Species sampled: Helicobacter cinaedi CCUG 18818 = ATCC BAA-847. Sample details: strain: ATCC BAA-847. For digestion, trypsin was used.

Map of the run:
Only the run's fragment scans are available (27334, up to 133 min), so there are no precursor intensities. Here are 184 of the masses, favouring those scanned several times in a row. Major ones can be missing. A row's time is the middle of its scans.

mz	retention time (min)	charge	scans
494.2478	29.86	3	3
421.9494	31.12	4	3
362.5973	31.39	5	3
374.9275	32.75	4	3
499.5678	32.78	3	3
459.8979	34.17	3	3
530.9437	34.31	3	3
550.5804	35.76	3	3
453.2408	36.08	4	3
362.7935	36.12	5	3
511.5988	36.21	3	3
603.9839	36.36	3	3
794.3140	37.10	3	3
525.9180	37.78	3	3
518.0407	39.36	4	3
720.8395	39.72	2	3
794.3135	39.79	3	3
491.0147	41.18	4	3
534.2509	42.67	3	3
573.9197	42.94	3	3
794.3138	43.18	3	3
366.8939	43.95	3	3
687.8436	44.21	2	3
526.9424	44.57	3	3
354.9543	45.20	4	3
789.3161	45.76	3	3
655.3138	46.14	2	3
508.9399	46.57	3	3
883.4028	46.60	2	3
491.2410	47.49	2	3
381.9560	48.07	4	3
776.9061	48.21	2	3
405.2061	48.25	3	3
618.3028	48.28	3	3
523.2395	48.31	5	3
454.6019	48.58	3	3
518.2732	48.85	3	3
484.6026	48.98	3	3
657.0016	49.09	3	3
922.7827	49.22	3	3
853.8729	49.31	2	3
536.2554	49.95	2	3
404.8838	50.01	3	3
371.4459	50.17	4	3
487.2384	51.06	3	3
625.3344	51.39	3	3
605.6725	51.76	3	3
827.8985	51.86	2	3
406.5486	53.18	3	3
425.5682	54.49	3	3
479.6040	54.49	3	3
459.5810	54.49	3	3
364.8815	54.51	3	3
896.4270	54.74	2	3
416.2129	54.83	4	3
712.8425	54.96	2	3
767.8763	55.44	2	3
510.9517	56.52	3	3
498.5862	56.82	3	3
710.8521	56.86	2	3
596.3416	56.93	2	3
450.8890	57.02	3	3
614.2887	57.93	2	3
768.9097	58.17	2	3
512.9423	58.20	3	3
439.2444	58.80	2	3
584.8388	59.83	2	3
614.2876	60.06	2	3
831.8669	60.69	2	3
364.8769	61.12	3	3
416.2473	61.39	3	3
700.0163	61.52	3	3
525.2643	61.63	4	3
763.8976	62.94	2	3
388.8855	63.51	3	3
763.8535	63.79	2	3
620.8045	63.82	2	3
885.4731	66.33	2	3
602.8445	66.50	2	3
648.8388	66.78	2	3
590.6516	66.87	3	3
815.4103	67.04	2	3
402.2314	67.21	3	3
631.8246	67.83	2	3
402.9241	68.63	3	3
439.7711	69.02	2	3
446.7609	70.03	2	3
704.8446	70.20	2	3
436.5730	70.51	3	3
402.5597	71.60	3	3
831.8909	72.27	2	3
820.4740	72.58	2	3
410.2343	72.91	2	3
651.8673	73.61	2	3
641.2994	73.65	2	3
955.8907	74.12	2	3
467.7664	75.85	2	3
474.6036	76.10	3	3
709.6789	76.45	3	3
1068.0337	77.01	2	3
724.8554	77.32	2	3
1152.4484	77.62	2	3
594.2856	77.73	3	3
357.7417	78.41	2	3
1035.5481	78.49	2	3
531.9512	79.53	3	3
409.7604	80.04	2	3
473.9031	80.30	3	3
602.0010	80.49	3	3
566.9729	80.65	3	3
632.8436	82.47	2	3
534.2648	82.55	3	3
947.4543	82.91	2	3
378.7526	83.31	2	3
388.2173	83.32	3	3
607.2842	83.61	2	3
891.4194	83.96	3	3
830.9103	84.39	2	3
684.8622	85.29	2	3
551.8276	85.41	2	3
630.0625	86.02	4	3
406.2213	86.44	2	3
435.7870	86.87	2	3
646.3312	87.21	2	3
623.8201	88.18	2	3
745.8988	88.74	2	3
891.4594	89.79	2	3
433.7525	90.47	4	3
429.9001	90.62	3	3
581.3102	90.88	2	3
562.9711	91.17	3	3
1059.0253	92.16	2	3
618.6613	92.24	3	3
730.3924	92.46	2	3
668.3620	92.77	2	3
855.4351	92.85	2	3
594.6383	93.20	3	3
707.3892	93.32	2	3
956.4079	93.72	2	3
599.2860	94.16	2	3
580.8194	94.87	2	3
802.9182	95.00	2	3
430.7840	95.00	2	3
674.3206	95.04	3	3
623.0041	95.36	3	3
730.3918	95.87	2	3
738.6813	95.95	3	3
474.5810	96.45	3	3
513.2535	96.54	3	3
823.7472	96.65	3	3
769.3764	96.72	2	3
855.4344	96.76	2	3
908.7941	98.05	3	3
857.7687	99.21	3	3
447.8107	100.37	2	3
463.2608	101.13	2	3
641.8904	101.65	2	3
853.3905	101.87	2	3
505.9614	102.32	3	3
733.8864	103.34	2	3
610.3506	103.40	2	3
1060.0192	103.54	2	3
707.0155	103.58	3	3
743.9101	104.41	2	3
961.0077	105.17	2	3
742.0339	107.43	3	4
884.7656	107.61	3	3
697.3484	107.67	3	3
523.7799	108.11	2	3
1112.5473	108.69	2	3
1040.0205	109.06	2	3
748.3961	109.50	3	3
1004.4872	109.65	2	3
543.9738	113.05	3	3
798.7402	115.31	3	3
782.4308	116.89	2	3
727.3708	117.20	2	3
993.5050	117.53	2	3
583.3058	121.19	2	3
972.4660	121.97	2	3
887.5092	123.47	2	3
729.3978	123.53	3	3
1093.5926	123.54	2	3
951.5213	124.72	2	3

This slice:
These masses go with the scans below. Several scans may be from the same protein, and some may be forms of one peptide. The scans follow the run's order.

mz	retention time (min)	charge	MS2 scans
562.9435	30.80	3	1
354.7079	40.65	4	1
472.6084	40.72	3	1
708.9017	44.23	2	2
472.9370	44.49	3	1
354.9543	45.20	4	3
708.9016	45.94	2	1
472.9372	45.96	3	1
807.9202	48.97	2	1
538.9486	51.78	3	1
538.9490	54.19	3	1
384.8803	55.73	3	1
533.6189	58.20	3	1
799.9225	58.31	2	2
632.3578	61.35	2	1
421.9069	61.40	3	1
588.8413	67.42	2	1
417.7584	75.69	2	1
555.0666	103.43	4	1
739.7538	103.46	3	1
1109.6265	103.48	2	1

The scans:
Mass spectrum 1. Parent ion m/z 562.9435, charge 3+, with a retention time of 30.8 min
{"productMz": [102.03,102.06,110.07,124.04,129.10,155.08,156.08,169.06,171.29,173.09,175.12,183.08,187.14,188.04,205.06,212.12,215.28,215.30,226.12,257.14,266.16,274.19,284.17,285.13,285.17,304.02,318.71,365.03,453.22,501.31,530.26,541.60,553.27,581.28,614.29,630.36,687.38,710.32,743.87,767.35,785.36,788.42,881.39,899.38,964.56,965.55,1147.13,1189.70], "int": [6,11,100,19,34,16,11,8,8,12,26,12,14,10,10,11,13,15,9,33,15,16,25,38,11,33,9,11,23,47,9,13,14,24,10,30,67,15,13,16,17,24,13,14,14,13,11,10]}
Putative peptide: EANRQEGNTGENLVR (99%)
Fragment ions:
687.38: y6
501.31: y4
630.36: y5
175.12: y1
581.28: b5-H2O
788.42: y7
453.22: b4-H2O
785.36: b7
767.35: b7-H2O
274.19: y2
710.32: b6-H2O
899.38: b8
881.39: b8-H2O
743.87: y13^2
183.08: b2-H2O
173.09: a2
285.17: RQ internal
102.06: a1

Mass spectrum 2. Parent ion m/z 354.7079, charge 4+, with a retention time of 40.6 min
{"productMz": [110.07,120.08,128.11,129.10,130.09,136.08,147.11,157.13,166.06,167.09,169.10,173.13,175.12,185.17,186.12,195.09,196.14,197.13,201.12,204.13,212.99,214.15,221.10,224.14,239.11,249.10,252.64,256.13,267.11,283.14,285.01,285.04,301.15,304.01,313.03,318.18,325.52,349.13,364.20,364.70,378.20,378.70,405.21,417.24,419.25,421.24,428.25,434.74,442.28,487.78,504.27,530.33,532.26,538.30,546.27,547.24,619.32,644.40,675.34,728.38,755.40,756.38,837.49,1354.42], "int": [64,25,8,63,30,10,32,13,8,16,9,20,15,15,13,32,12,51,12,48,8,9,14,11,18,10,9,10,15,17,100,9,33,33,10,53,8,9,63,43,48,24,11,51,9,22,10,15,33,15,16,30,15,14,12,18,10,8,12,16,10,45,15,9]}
Putative peptide: QLVTHGHILVNGK (99%)
Fragment ions:
110.07: H immonium
129.10: y1-H2O
318.18: y3
417.24: y4
378.20: b7-H2O^2
204.13: y2
756.38: b7-NH3
301.15: y3-NH3
147.11: y1
130.09: y1-NH3
530.33: y5
378.70: b7-NH3^2
837.49: y8
487.78: y9^2
434.74: b8-H2O^2
538.30: y10^2
186.12: y2-H2O
224.14: b2-H2O
619.32: b6-NH3
755.40: b7-H2O
214.15: a2
419.25: y8^2
325.52: y9^3

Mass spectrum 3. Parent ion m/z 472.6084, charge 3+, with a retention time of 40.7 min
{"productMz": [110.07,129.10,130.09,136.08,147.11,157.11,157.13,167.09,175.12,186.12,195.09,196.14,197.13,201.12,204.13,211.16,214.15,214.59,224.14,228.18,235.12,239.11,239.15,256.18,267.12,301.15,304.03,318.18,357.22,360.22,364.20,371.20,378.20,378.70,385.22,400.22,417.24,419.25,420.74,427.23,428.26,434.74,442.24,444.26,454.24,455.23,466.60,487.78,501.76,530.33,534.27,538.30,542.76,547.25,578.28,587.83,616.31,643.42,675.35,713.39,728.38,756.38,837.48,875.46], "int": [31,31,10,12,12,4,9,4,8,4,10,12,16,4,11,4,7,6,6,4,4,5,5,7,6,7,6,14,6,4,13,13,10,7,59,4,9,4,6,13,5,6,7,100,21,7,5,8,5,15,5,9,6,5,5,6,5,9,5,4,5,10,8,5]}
The same neutral mass as scan 2, in a different charge state and at about the same time. The peaks in common include that scan's y2, y3, y4, y5, y8, y8^2, y9^2 and y10^2.
Putative peptide: QLVTHGHILVNGK (99%)
Fragment ions:
129.10: y1-H2O
110.07: H immonium
530.33: y5
318.18: y3
147.11: y1
204.13: y2
756.38: b7-NH3
378.20: b7-H2O^2
130.09: y1-NH3
538.30: y10^2
417.24: y4
643.42: y6
837.48: y8
487.78: y9^2
301.15: y3-NH3
214.15: a2
378.70: b7-NH3^2
224.14: b2-H2O
434.74: b8-H2O^2
587.83: y11^2
466.60: prec-H2O^3
400.22: y4-NH3
419.25: y8^2
186.12: y2-H2O

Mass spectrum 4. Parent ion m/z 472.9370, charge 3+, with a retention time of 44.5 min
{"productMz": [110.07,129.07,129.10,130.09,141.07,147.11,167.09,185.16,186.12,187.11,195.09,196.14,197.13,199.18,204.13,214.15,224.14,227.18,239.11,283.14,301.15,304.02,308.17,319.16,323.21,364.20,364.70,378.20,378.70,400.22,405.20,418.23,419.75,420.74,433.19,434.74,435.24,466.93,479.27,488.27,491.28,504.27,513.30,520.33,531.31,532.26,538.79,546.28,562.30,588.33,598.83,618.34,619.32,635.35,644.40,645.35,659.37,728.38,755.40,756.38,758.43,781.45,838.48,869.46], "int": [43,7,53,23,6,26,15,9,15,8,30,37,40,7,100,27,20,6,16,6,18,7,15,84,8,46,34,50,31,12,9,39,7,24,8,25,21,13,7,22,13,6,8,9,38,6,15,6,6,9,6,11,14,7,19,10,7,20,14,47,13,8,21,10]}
Compared with scan 3, the neutral mass is about 0.99 Da heavier. Recurring here: scan 3's y1 and y2. Shifted by that mass: that scan's y3 to 319.16, y4 to 418.23, y5 to 531.31, y6 to 644.40, y8 to 838.48.
Putative peptide: QLVTHGHILVN[Deamidated]GK (99%)
Fragment ions:
204.13: y2
319.16: y3
129.10: y1-H2O
378.20: b7-H2O^2
756.38: b7-NH3
110.07: H immonium
418.23: y4
531.31: y5
378.70: b7-NH3^2
195.09: HG internal
214.15: a2
147.11: y1
434.74: b8-H2O^2
130.09: y1-NH3
488.27: y9^2
435.24: b8-NH3^2
838.48: y8
224.14: b2-H2O
644.40: y6
301.15: y3-H2O
239.11: TH internal
186.12: y2-H2O
538.79: y10^2
167.09: HG-CO internal
308.17: GHI internal
755.40: b7-H2O
619.32: b6-NH3
491.28: b9-H2O^2
466.93: prec-H2O^3
400.22: y4-H2O
618.34: b6-H2O
869.46: b8-NH3
588.33: y11^2
433.19: THGH internal
323.21: b3-H2O
187.11: y2-NH3
781.45: y7
199.18: IL-CO internal
419.75: y8^2
227.18: IL internal
598.83: b11-NH3^2
562.30: b5-NH3

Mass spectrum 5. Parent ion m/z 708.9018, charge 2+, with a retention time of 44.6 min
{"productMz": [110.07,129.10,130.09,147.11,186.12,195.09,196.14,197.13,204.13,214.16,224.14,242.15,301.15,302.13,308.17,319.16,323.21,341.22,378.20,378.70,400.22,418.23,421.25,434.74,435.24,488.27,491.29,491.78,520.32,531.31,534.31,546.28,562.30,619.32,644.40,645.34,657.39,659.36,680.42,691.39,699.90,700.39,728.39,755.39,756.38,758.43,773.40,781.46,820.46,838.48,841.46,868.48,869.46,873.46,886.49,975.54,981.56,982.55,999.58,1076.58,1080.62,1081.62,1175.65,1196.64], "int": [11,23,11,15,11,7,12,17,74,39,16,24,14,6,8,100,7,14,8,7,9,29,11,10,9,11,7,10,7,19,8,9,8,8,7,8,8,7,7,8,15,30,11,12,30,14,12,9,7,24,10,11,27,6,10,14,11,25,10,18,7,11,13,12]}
Same neutral mass as scan 4, in a different charge state and at about the same time. Recurring here: that scan's y2, y3, y4, y5, y6, y7, y8 and y9^2.
Putative peptide: QLVTHGHILVN[Deamidated]GK (99%)
Fragment ions:
319.16: y3
204.13: y2
214.16: a2
756.38: b7-NH3
700.39: prec-NH3^2
418.23: y4
869.46: b8-NH3
982.55: b9-NH3
242.15: b2
838.48: y8
129.10: y1-H2O
531.31: y5
1076.58: y10
224.14: b2-H2O
147.11: y1
699.90: prec-H2O^2
975.54: y9
341.22: b3
301.15: y3-H2O
1175.65: y11
773.40: b7
1196.64: b11-NH3
755.39: b7-H2O
1081.62: b10-NH3
130.09: y1-NH3
981.56: b9-H2O
488.27: y9^2
110.07: H immonium
186.12: y2-H2O
868.48: b8-H2O
421.25: GHIL internal
886.49: b8
491.78: b9-NH3^2
999.58: b9
434.74: b8-H2O^2
781.46: y7
400.22: y4-H2O
435.24: b8-NH3^2
308.17: GHI internal
619.32: b6-NH3
378.20: b7-H2O^2
562.30: b5-NH3
323.21: b3-H2O
195.09: HG internal
644.40: y6
491.29: b9-H2O^2
378.70: b7-NH3^2
1080.62: b10-H2O
302.13: y3-NH3

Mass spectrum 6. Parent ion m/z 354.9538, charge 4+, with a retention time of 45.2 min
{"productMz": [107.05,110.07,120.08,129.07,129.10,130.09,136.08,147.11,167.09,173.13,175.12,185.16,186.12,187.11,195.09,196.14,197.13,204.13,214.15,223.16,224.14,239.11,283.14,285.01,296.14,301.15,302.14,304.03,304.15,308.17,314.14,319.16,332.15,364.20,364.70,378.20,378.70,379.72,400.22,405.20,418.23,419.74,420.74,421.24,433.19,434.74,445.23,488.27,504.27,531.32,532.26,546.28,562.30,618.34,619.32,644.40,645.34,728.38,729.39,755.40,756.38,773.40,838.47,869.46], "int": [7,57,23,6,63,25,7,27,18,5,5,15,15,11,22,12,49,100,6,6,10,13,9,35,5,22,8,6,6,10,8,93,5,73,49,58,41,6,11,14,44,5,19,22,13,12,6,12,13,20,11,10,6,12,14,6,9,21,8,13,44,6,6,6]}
The same neutral mass as scan 5, at another charge. The peaks in common include scan 5's y1, y2, y3, y4, y5, y6, y8 and y9^2.
Putative peptide: QLVTHGHILVN[Deamidated]GK (99%)
Fragment ions:
204.13: y2
319.16: y3
129.10: y1-H2O
378.20: b7-H2O^2
110.07: H immonium
756.38: b7-NH3
418.23: y4
378.70: b7-NH3^2
147.11: y1
130.09: y1-NH3
301.15: y3-H2O
195.09: HG internal
531.32: y5
167.09: HG-CO internal
186.12: y2-H2O
619.32: b6-NH3
239.11: TH internal
755.40: b7-H2O
433.19: THGH internal
434.74: b8-H2O^2
488.27: y9^2
618.34: b6-H2O
187.11: y2-NH3
400.22: y4-H2O
224.14: b2-H2O
308.17: GHI internal
302.14: y3-NH3
838.47: y8
773.40: b7
869.46: b8-NH3
214.15: a2
644.40: y6
562.30: b5-NH3
445.23: HGHI internal
296.14: THG internal
332.15: HGH internal
419.74: y8^2

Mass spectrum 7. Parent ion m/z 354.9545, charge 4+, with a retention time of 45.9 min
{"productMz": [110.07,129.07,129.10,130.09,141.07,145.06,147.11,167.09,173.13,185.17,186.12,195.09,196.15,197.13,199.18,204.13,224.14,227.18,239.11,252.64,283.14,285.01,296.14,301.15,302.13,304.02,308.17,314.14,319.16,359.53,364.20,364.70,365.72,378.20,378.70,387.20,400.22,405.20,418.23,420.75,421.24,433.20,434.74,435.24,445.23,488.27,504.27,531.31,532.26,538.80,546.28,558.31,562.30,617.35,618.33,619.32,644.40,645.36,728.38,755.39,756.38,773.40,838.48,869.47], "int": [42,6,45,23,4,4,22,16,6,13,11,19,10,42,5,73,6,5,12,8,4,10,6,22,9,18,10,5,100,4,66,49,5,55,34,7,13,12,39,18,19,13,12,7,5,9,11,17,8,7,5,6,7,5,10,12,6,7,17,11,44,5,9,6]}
The same neutral mass as scan 5, at another charge. Recurring here: scan 5's y1, y2, y3, y4, y5, y6, y8 and y9^2.
Putative peptide: QLVTHGHILVN[Deamidated]GK (99%)
Fragment ions:
319.16: y3
204.13: y2
378.20: b7-H2O^2
129.10: y1-H2O
756.38: b7-NH3
110.07: H immonium
418.23: y4
378.70: b7-NH3^2
130.09: y1-NH3
301.15: y3-H2O
147.11: y1
195.09: HG internal
531.31: y5
167.09: HG-CO internal
400.22: y4-H2O
433.20: THGH internal
619.32: b6-NH3
434.74: b8-H2O^2
239.11: TH internal
186.12: y2-H2O
755.39: b7-H2O
308.17: GHI internal
618.33: b6-H2O
488.27: y9^2
838.48: y8
302.13: y3-NH3
387.20: b7^2
562.30: b5-NH3
538.80: y10^2
435.24: b8-NH3^2
644.40: y6
224.14: b2-H2O
869.47: b8-NH3
296.14: THG internal
773.40: b7
199.18: IL-CO internal
445.23: HGHI internal
227.18: IL internal
359.53: y10^3

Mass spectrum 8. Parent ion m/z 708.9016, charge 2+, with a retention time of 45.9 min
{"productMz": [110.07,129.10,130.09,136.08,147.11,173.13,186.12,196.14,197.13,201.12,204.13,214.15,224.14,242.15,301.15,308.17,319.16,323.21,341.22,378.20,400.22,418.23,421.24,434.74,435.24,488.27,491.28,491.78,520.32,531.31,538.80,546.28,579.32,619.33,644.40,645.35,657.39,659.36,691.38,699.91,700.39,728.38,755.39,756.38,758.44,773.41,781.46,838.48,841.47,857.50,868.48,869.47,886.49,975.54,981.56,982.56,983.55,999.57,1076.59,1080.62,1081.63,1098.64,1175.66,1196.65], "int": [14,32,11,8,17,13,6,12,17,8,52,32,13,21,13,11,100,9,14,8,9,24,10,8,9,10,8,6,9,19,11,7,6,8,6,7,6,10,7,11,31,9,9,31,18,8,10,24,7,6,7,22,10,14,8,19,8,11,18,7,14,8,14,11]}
The same neutral mass as scan 7, in a different charge state and at about the same time. Shared peaks include scan 7's y2, y3, y4, y5, y6, y8, y9^2 and y10^2.
Putative peptide: QLVTHGHILVN[Deamidated]GK (99%)
Fragment ions:
319.16: y3
204.13: y2
129.10: y1-H2O
214.15: a2
700.39: prec-NH3^2
756.38: b7-NH3
838.48: y8
418.23: y4
869.47: b8-NH3
242.15: b2
982.56: b9-NH3
531.31: y5
1076.59: y10
147.11: y1
975.54: y9
110.07: H immonium
341.22: b3
1175.66: y11
173.13: VT-CO internal
301.15: y3-H2O
224.14: b2-H2O
130.09: y1-NH3
999.57: b9
1196.65: b11-NH3
538.80: y10^2
308.17: GHI internal
781.46: y7
488.27: y9^2
886.49: b8
435.24: b8-NH3^2
400.22: y4-H2O
755.39: b7-H2O
323.21: b3-H2O
981.56: b9-H2O
1098.64: b10
619.33: b6-NH3
201.12: VT internal
773.41: b7
434.74: b8-H2O^2
378.20: b7-H2O^2
491.28: b9-H2O^2
868.48: b8-H2O
1080.62: b10-H2O
491.78: b9-NH3^2
644.40: y6
579.32: b5
186.12: y2-H2O

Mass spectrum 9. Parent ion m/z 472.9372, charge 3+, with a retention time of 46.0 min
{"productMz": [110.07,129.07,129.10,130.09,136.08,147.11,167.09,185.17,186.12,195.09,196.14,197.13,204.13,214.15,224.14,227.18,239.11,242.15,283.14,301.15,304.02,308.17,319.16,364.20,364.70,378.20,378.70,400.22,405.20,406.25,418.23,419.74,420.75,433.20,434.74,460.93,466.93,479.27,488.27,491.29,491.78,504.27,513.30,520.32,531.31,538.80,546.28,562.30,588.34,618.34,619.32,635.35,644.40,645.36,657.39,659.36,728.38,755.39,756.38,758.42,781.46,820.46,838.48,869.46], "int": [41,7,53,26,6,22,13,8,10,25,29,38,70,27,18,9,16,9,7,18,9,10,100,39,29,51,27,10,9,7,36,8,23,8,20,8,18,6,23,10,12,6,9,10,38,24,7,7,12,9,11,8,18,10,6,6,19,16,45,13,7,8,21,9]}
Same precursor as scan 4. The peaks in common include that scan's y4, y5, y6, y7, y8, y8^2, y9^2 and y10^2.
Putative peptide: QLVTHGHILVN[Deamidated]GK (99%)
Fragment ions:
319.16: y3
204.13: y2
129.10: y1-H2O
378.20: b7-H2O^2
756.38: b7-NH3
110.07: H immonium
531.31: y5
418.23: y4
378.70: b7-NH3^2
214.15: a2
130.09: y1-NH3
195.09: HG internal
538.80: y10^2
488.27: y9^2
147.11: y1
838.48: y8
434.74: b8-H2O^2
301.15: y3-H2O
224.14: b2-H2O
466.93: prec-H2O^3
644.40: y6
239.11: TH internal
755.39: b7-H2O
167.09: HG-CO internal
491.78: b9-NH3^2
619.32: b6-NH3
308.17: GHI internal
400.22: y4-H2O
186.12: y2-H2O
491.29: b9-H2O^2
869.46: b8-NH3
227.18: IL internal
618.34: b6-H2O
242.15: b2
433.20: THGH internal
419.74: y8^2
562.30: b5-NH3
781.46: y7

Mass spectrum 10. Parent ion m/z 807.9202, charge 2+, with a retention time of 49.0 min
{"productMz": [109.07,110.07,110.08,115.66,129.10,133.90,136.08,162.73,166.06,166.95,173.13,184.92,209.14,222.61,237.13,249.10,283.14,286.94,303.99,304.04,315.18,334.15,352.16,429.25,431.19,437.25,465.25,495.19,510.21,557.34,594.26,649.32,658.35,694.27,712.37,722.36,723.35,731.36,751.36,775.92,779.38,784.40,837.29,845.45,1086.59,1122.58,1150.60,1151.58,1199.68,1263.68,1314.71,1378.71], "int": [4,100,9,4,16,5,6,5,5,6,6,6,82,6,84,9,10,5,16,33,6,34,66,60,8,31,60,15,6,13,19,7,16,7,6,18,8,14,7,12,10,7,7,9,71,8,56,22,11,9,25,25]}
Putative peptide: HVDIPSYM[Oxidation]VKPGQK (90%)
Fragment ions:
110.07: H immonium
237.13: b2
209.14: a2
1086.59: y10-CH4SO
352.16: b3
429.25: y4
465.25: b4
1150.60: y10
334.15: b3-H2O
437.25: a4
1378.71: y12
1314.71: y12-CH4SO
594.26: PSYM[Oxidation]V internal
722.36: PSYM[Oxidation]VK internal
129.10: y1-H2O
495.19: PSYM[Oxidation] internal
557.34: y5
775.92: prec-CH4SO^2
1199.68: y11-CH4SO
283.14: PGQ internal
1263.68: y11
649.32: b6
136.08: Y immonium

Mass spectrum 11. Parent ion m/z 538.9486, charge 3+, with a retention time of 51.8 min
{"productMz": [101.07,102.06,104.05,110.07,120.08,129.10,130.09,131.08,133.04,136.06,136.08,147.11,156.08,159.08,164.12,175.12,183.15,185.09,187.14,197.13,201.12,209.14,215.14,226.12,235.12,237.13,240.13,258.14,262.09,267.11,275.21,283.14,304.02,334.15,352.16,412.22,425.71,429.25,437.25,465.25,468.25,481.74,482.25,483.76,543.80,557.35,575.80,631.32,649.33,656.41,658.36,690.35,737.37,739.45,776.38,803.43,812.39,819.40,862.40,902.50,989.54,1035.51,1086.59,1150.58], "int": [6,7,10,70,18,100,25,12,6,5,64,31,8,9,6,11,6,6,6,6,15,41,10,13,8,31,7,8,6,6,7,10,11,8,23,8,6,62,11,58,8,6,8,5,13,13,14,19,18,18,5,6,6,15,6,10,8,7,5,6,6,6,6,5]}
Same neutral mass as scan 10, in a different charge state, but 3 min later. The peaks in common include that scan's b2, b3, b4, b6, y4 and y5.
Putative peptide: HVDIPSYM[Oxidation]VKPGQK (99%)
Fragment ions:
129.10: y1-H2O
110.07: H immonium
136.08: Y immonium
429.25: y4
465.25: b4
209.14: a2
147.11: y1
237.13: b2
130.09: y1-NH3
352.16: b3
631.32: b6-H2O
649.33: b6
656.41: y6
575.80: y10^2
557.35: y5
437.25: a4
283.14: PGQ internal
104.05: M immonium
258.14: y2-NH3
812.39: b7
412.22: y4-NH3
334.15: b3-H2O
989.54: y9-CH4SO
185.09: PS internal
101.07: Q immonium
1086.59: y10-CH4SO
483.76: y8^2

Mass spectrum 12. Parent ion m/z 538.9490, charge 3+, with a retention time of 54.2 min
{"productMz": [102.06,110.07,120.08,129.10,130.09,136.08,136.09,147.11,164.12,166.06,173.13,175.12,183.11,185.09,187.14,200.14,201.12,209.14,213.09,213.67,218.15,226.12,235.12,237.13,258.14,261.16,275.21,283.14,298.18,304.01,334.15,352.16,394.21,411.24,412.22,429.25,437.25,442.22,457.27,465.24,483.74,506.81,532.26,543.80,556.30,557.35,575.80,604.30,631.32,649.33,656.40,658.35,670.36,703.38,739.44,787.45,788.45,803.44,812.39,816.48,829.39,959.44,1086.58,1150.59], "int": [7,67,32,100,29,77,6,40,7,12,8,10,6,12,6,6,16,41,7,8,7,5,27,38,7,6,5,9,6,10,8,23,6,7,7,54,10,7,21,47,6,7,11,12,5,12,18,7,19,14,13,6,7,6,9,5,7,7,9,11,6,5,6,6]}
The same neutral mass as scan 10, at another charge, but 5 min later. The peaks in common include that scan's b2, b3, b4, b6, y4 and y10.
Putative peptide: HVDIPSYM[Oxidation]VKPGQK (99%)
Fragment ions:
129.10: y1-H2O
136.08: Y immonium
110.07: H immonium
429.25: y4
465.24: b4
209.14: a2
147.11: y1
237.13: b2
130.09: y1-NH3
352.16: b3
631.32: b6-H2O
575.80: y10^2
649.33: b6
656.40: y6
185.09: PS internal
543.80: y10-CH4SO^2
437.25: a4
812.39: b7
739.44: y7-CH4SO
283.14: PGQ internal
334.15: b3-H2O
411.24: y4-H2O
412.22: y4-NH3
258.14: y2-NH3
803.44: y7
1150.59: y10
298.18: IPS internal
959.44: b8

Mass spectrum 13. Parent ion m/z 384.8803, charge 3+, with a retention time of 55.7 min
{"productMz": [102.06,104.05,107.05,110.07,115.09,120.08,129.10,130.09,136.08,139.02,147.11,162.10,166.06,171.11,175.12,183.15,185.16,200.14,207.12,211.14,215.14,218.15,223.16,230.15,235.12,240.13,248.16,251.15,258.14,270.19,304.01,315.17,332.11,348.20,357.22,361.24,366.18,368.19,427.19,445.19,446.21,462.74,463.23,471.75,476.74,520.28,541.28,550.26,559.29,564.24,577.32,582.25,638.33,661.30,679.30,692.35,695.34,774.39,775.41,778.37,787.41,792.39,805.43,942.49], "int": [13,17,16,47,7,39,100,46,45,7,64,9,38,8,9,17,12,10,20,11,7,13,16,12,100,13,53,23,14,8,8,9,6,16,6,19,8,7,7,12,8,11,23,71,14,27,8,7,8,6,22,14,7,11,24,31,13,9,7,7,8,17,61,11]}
Putative peptide: LPHLDSEITK (99%)
Fragment ions:
235.12: PH internal
129.10: y1-H2O
471.75: y8^2
147.11: y1
805.43: y7
248.16: y2
110.07: H immonium
130.09: y1-NH3
692.35: y6
520.28: y9^2
679.30: PHLDSE internal
251.15: HL internal
463.23: y8-NH3^2
577.32: y5
207.12: PH-CO internal
361.24: y3
792.39: b7
183.15: a2
223.16: HL-CO internal
348.20: b3
102.06: E immonium
230.15: y2-H2O
445.19: LDSE internal
942.49: y8
462.74: y8-H2O^2
211.14: b2
787.41: y7-H2O
366.18: HLD internal
215.14: IT internal
550.26: PHLDS internal
332.11: DSE internal

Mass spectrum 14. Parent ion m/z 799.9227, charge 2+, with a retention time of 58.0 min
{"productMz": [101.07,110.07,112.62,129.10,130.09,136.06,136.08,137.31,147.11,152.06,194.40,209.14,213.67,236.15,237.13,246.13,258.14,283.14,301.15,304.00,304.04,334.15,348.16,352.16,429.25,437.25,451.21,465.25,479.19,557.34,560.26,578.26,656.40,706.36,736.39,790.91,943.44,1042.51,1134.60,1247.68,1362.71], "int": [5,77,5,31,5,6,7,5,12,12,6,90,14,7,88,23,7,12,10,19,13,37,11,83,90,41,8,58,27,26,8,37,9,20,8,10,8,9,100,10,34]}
Against scan 11, this peptide measures about 15.99 Da lighter. Shared peaks include that scan's b2, b3, b4, y1, y4, y5 and y6.
Putative peptide: HVDIPSYMVKPGQK (99%)
Fragment ions:
1134.60: y10
429.25: y4
209.14: a2
237.13: b2
352.16: b3
110.07: H immonium
465.25: b4
437.25: a4
334.15: b3-H2O
578.26: PSYMV internal
1362.71: y12
129.10: y1-H2O
479.19: PSYM internal
557.34: y5
706.36: PSYMVK internal
283.14: PGQ internal
147.11: y1
348.16: PSY internal
790.91: prec-H2O^2
1247.68: y11
1042.51: b9
656.40: y6
943.44: b8
136.08: Y immonium
258.14: y2-NH3
130.09: y1-NH3
101.07: Q immonium

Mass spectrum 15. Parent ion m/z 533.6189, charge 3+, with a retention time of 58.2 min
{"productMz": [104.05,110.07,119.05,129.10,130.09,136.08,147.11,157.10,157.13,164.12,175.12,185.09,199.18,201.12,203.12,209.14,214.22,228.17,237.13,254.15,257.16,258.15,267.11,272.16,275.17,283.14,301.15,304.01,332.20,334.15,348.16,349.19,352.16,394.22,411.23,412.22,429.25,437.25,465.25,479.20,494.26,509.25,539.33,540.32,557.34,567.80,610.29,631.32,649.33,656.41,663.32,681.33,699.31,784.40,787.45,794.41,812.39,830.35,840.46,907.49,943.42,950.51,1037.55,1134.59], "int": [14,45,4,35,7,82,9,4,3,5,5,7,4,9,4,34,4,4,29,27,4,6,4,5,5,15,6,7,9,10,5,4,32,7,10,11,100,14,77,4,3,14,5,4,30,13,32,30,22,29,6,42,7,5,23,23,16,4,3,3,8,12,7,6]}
Same neutral mass as scan 14, at another charge and at about the same time. Shared peaks include scan 14's b2, b3, b4, y1, y4, y5, y6 and y10.
Putative peptide: HVDIPSYMVKPGQK (99%)
Fragment ions:
429.25: y4
136.08: Y immonium
465.25: b4
110.07: H immonium
129.10: y1-H2O
209.14: a2
352.16: b3
557.34: y5
631.32: b6-H2O
656.41: y6
237.13: b2
787.45: y7
649.33: b6
812.39: b7
283.14: PGQ internal
437.25: a4
104.05: M immonium
567.80: y10^2
950.51: y8
412.22: y4-NH3
411.23: y4-H2O
334.15: b3-H2O
332.20: y3
147.11: y1
1037.55: y9
130.09: y1-NH3
185.09: PS internal
1134.59: y10
258.15: y2-NH3
784.40: a7
275.17: y2
348.16: PSY internal
228.17: VK internal
257.16: y2-H2O
479.20: PSYM internal
540.32: y5-NH3
157.10: PS-CO internal

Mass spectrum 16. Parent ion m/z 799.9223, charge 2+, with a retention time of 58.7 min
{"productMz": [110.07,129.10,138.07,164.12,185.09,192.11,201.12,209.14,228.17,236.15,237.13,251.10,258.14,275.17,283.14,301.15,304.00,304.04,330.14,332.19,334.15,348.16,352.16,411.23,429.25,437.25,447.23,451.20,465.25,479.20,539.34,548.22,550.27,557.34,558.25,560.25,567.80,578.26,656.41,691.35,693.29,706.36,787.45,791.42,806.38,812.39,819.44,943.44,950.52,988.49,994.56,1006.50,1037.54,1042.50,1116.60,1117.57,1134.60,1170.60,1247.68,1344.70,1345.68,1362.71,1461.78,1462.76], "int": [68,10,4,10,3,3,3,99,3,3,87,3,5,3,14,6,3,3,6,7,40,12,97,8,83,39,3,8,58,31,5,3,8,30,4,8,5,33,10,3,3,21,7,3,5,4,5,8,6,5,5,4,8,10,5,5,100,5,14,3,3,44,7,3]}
Same precursor as scan 14. Recurring here: scan 14's b8, b9, y4, y5, y6, y10, y11 and y12.
Putative peptide: HVDIPSYMVKPGQK (99%)
Fragment ions:
1134.60: y10
209.14: a2
352.16: b3
237.13: b2
429.25: y4
110.07: H immonium
465.25: b4
1362.71: y12
334.15: b3-H2O
437.25: a4
578.26: PSYMV internal
479.20: PSYM internal
557.34: y5
706.36: PSYMVK internal
283.14: PGQ internal
1247.68: y11
348.16: PSY internal
129.10: y1-H2O
1042.50: b9
656.41: y6
943.44: b8
1037.54: y9
411.23: y4-H2O
332.19: y3
1461.78: y13
787.45: y7
330.14: PSY-H2O internal
950.52: y8
1170.60: b10
1117.57: y10-NH3
567.80: y10^2
258.14: y2-NH3
812.39: b7
251.10: SY internal
1345.68: y12-NH3
447.23: b4-H2O
1344.70: y12-H2O
228.17: VK internal
185.09: PS internal
791.42: prec-NH3^2
275.17: y2

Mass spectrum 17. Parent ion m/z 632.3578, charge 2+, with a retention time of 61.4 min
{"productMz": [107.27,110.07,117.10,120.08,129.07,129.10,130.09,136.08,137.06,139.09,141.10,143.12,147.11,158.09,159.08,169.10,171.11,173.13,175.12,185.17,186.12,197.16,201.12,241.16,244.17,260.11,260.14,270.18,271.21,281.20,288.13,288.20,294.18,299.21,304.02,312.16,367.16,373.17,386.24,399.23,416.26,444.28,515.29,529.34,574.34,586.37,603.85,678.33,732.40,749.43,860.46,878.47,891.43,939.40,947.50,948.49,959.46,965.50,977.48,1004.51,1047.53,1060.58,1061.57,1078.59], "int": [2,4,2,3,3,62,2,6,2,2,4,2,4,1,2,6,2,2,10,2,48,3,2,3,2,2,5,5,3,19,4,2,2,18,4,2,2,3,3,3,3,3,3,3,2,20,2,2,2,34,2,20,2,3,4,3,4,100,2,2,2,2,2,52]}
Putative peptide: GKISEYGLQLR (99%)
Fragment ions:
965.50: y8
1078.59: y9
186.12: b2
749.43: y6
878.47: y7
586.37: y5
281.20: b3-H2O
299.21: b3
175.12: y1
169.10: b2-NH3
136.08: Y immonium
947.50: y8-H2O
416.26: y3
271.21: a3
529.34: y4
399.23: y3-NH3
386.24: b4
515.29: b5
1060.58: y9-H2O
171.11: GL internal
288.20: y2
860.46: y7-H2O
201.12: IS internal
732.40: y6-NH3
1061.57: y9-NH3
603.85: y10^2
143.12: GL-CO internal
173.13: IS-CO internal
158.09: y1-NH3

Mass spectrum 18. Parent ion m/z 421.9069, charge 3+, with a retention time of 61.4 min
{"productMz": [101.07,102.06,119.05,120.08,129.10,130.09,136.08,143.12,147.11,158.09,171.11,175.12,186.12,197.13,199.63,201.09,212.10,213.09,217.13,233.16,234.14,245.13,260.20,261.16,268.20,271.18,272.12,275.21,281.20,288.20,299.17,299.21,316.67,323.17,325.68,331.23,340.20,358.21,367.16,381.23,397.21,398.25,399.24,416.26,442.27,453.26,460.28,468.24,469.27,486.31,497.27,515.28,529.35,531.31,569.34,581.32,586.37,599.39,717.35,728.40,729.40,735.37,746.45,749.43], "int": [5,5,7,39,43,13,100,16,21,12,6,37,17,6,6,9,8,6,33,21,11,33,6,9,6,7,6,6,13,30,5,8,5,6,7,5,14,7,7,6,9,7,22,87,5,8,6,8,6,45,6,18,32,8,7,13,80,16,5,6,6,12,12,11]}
Same neutral mass as scan 17, in a different charge state and at about the same time. The peaks in common include scan 17's b3, b5, y1, y2, y3, y4, y5 and y6.
Putative peptide: GKISEYGLQLR (99%)
Fragment ions:
136.08: Y immonium
416.26: y3
586.37: y5
175.12: y1
529.35: y4
288.20: y2
399.24: y3-NH3
515.28: b5
186.12: b2
143.12: GL-CO internal
281.20: b3-H2O
735.37: b7
158.09: y1-NH3
749.43: y6
299.21: b3
271.18: y2-NH3
398.25: y3-H2O
569.34: y5-NH3
497.27: b5-H2O
171.11: GL internal
102.06: E immonium
101.07: Q immonium
299.17: GLQ internal
717.35: b7-H2O

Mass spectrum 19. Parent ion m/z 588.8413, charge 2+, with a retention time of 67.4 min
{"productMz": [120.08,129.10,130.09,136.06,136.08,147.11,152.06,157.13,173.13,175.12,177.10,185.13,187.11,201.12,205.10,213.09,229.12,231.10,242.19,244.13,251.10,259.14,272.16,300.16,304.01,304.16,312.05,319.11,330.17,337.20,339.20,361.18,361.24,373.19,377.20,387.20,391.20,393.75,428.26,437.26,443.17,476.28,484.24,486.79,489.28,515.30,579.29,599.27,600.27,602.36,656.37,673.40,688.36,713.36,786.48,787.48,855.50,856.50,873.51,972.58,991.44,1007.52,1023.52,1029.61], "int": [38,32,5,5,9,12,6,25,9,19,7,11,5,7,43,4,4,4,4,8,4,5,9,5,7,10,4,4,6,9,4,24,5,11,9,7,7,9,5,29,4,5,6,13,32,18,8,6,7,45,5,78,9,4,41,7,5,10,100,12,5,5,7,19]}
Putative peptide: FGVSLALKGER (99%)
Fragment ions:
873.51: b9
673.40: y6
602.36: y5
205.10: b2
786.48: y7
120.08: F immonium
489.28: y4
437.26: b9^2
157.13: LA-CO internal
361.18: y3
1029.61: y10
175.12: y1
515.30: y10^2
486.79: y9^2
972.58: y9
373.19: b4-H2O
185.13: LA internal
304.16: b3
856.50: b9-NH3
337.20: y6^2
393.75: y7^2
272.16: SLA internal
173.13: SL-CO internal
244.13: GVS internal
201.12: SL internal
177.10: a2
391.20: b4
187.11: VS internal
428.26: b9-H2O^2
855.50: b9-H2O
656.37: y6-NH3
242.19: LK internal

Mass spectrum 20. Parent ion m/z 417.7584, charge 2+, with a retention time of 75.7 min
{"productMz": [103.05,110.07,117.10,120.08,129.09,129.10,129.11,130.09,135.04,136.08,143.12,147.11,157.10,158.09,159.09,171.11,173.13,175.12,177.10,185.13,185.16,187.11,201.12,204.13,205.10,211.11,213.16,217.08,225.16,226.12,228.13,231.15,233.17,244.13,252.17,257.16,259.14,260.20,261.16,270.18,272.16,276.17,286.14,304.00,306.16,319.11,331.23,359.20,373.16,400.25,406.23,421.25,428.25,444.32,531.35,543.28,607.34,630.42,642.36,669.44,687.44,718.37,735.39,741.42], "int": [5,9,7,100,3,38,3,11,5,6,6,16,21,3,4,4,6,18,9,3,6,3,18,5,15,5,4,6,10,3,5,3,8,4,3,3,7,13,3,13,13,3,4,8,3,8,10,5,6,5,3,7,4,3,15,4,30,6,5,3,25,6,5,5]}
Against scan 19, this peptide measures about 342.17 Da lighter. Recurring here: that scan's b2. Moved by the same mass: that scan's y4 to 147.11 (y1 here), y5 to 260.20 (y2 here), y6 to 331.23 (y3 here), y7 to 444.32 (y4 here), y9 to 630.42 (y6 here).
Putative peptide: FGVSLALK (99%)
Fragment ions:
120.08: F immonium
129.10: y1-H2O
687.44: y7
147.11: y1
205.10: b2
531.35: y5
260.20: y2
272.16: SLA internal
130.09: y1-NH3
331.23: y3
177.10: a2
630.42: y6
244.13: GVS internal
444.32: y4
276.17: a3
226.12: GVS-H2O internal
669.44: y7-H2O

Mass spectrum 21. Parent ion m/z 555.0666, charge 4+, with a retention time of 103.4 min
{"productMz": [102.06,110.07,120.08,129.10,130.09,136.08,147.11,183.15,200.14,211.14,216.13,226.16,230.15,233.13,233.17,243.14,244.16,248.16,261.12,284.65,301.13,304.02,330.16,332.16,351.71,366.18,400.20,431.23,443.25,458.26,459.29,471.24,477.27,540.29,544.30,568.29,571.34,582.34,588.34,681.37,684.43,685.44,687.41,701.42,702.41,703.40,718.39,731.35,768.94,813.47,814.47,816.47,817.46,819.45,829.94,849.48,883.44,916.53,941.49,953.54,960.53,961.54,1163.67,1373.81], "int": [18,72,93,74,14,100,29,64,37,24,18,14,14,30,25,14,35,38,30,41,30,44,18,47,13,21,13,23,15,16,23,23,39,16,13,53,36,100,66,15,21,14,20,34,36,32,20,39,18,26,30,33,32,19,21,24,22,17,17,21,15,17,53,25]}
Putative peptide: IPYAVHYPIPLHLQEVVTK (99%)
Fragment ions:
582.34: y10^2
136.08: Y immonium
129.10: y1-H2O
110.07: H immonium
183.15: a2
568.29: PYAVH internal
1163.67: y10
332.16: PYA internal
731.35: PYAVHY internal
477.27: y8^2
248.16: y2
703.40: y6
147.11: y1
1373.81: y12
211.14: b2
431.23: PYAV internal
471.24: b8^2
953.54: y8
718.39: PLHLQE internal
687.41: y12^2
768.94: y13^2
102.06: E immonium
941.49: b8
681.37: b6
130.09: y1-NH3
230.15: y2-H2O
400.20: VHY internal

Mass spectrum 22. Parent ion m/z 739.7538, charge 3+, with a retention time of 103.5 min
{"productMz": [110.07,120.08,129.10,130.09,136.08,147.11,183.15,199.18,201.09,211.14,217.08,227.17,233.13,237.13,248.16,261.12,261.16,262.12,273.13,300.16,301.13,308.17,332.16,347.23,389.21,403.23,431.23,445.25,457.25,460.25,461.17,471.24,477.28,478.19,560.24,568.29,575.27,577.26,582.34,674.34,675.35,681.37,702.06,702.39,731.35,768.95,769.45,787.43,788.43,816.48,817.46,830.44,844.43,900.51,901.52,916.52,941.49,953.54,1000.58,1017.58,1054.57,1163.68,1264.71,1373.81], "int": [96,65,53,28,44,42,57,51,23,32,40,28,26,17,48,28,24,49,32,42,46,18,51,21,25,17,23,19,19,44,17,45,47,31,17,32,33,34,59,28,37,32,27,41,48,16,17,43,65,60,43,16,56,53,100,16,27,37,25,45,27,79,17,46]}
The same neutral mass as scan 21, in a different charge state and at about the same time. Shared peaks include that scan's y1, y2, y8, y8^2, y10, y10^2, y12 and y13^2.
Putative peptide: IPYAVHYPIPLHLQEVVTK (99%)
Fragment ions:
110.07: H immonium
1163.68: y10
816.48: y7
582.34: y10^2
183.15: a2
844.43: b7
129.10: y1-H2O
332.16: PYA internal
248.16: y2
731.35: PYAVHY internal
477.28: y8^2
1373.81: y12
471.24: b8^2
136.08: Y immonium
147.11: y1
702.39: y18^3 isotope
953.54: y8
568.29: PYAVH internal
681.37: b6
211.14: b2
130.09: y1-NH3
1054.57: b9
702.06: y18^3
941.49: b8
431.23: PYAV internal
347.23: y3
445.25: b4
308.17: AVH internal
769.45: y13^2 isotope
1264.71: b11
768.95: y13^2
Likely also present: TDFNVILVDAGANK, 2+, precursor 738.89. Ions: b2 217.08, y2 261.16, y4 389.21, y5 460.25, b4 478.19, b5 577.26, y7 674.34, y8 787.43, y9 900.51

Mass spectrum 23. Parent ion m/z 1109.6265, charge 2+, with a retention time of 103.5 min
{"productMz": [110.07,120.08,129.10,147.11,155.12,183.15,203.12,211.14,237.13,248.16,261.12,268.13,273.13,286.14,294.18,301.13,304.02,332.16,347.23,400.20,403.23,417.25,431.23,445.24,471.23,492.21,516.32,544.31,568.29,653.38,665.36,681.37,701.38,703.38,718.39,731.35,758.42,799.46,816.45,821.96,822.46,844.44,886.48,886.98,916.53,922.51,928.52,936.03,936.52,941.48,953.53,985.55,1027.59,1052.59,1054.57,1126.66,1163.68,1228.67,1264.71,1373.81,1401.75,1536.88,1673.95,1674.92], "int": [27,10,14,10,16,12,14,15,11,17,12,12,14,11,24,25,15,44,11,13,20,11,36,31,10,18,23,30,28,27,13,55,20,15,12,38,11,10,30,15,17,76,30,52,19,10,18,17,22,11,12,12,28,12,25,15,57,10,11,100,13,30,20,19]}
Putative peptide: IPYAVHYPIPLHLQEVVTK selected as M+1 (99%)
Fragment ions:
1373.81: y12
844.44: b7
1163.68: y10
681.37: b6
886.98: b15^2 isotope
332.16: PYA internal
731.35: PYAVHY internal
431.23: PYAV internal
445.24: b4
886.48: b15^2
544.31: b5
1536.88: y13
568.29: PYAVH internal
653.38: a6
110.07: H immonium
301.13: HY internal
1054.57: b9
516.32: a5
936.52: y8-NH3
701.38: b12^2
1673.95: y14
822.46: b14^2 isotope
248.16: y2
211.14: b2
821.96: b14^2
273.13: HY-CO internal
129.10: y1-H2O
1401.75: b12
400.20: VHY internal
261.12: PY internal
183.15: a2
718.39: PLHLQE internal
1052.59: y18^2
953.53: y8
985.55: b17^2
417.25: a4
237.13: VH internal
941.48: b8
1264.71: b11
347.23: y3
471.23: YAVH internal
799.46: y7-NH3
922.51: y16^2
147.11: y1

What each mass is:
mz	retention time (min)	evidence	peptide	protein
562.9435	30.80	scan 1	EANRQEGNTGENLVR	rpsD
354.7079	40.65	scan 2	QLVTHGHILVNGK	rpsD
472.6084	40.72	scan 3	QLVTHGHILVNGK	rpsD
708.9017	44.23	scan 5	QLVTHGHILVN[Deamidated]GK	rpsD
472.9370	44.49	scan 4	QLVTHGHILVN[Deamidated]GK	rpsD
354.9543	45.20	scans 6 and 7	QLVTHGHILVN[Deamidated]GK	rpsD
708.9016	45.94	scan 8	QLVTHGHILVN[Deamidated]GK	rpsD
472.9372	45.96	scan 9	QLVTHGHILVN[Deamidated]GK	rpsD
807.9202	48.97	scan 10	HVDIPSYM[Oxidation]VKPGQK	rpsD
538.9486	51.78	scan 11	HVDIPSYM[Oxidation]VKPGQK	rpsD
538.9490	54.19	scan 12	HVDIPSYM[Oxidation]VKPGQK	rpsD
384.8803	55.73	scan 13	LPHLDSEITK	wlaK
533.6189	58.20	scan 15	HVDIPSYMVKPGQK	rpsD
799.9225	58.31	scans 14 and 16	HVDIPSYMVKPGQK	rpsD
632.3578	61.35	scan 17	GKISEYGLQLR	rpsD
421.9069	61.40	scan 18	GKISEYGLQLR	rpsD
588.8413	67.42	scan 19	FGVSLALKGER	rpsD
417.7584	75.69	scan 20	FGVSLALK	rpsD
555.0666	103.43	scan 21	IPYAVHYPIPLHLQEVVTK	wlaK
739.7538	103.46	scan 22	IPYAVHYPIPLHLQEVVTK	wlaK
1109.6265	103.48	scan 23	IPYAVHYPIPLHLQEVVTK selected as M+1	wlaK

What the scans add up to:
- Scans 1, 2, 3, 4, 5, 6, 7, 8, 9, 10, 11, 12, 14, 15, 16, 17, 18, 19 and 20: 6 peptides of Small ribosomal subunit protein uS4 (rpsD, A0AAI8QGD9). These scans cover residues 15-25, 48-58, 80-94 and 118-144 of its 208 residues.
- Scans 13, 21, 22 and 23: 2 peptides of Aminotransferase (wlaK, A0AAI8MKR7). These scans cover residues 245-254 and 304-322 of its 364 residues.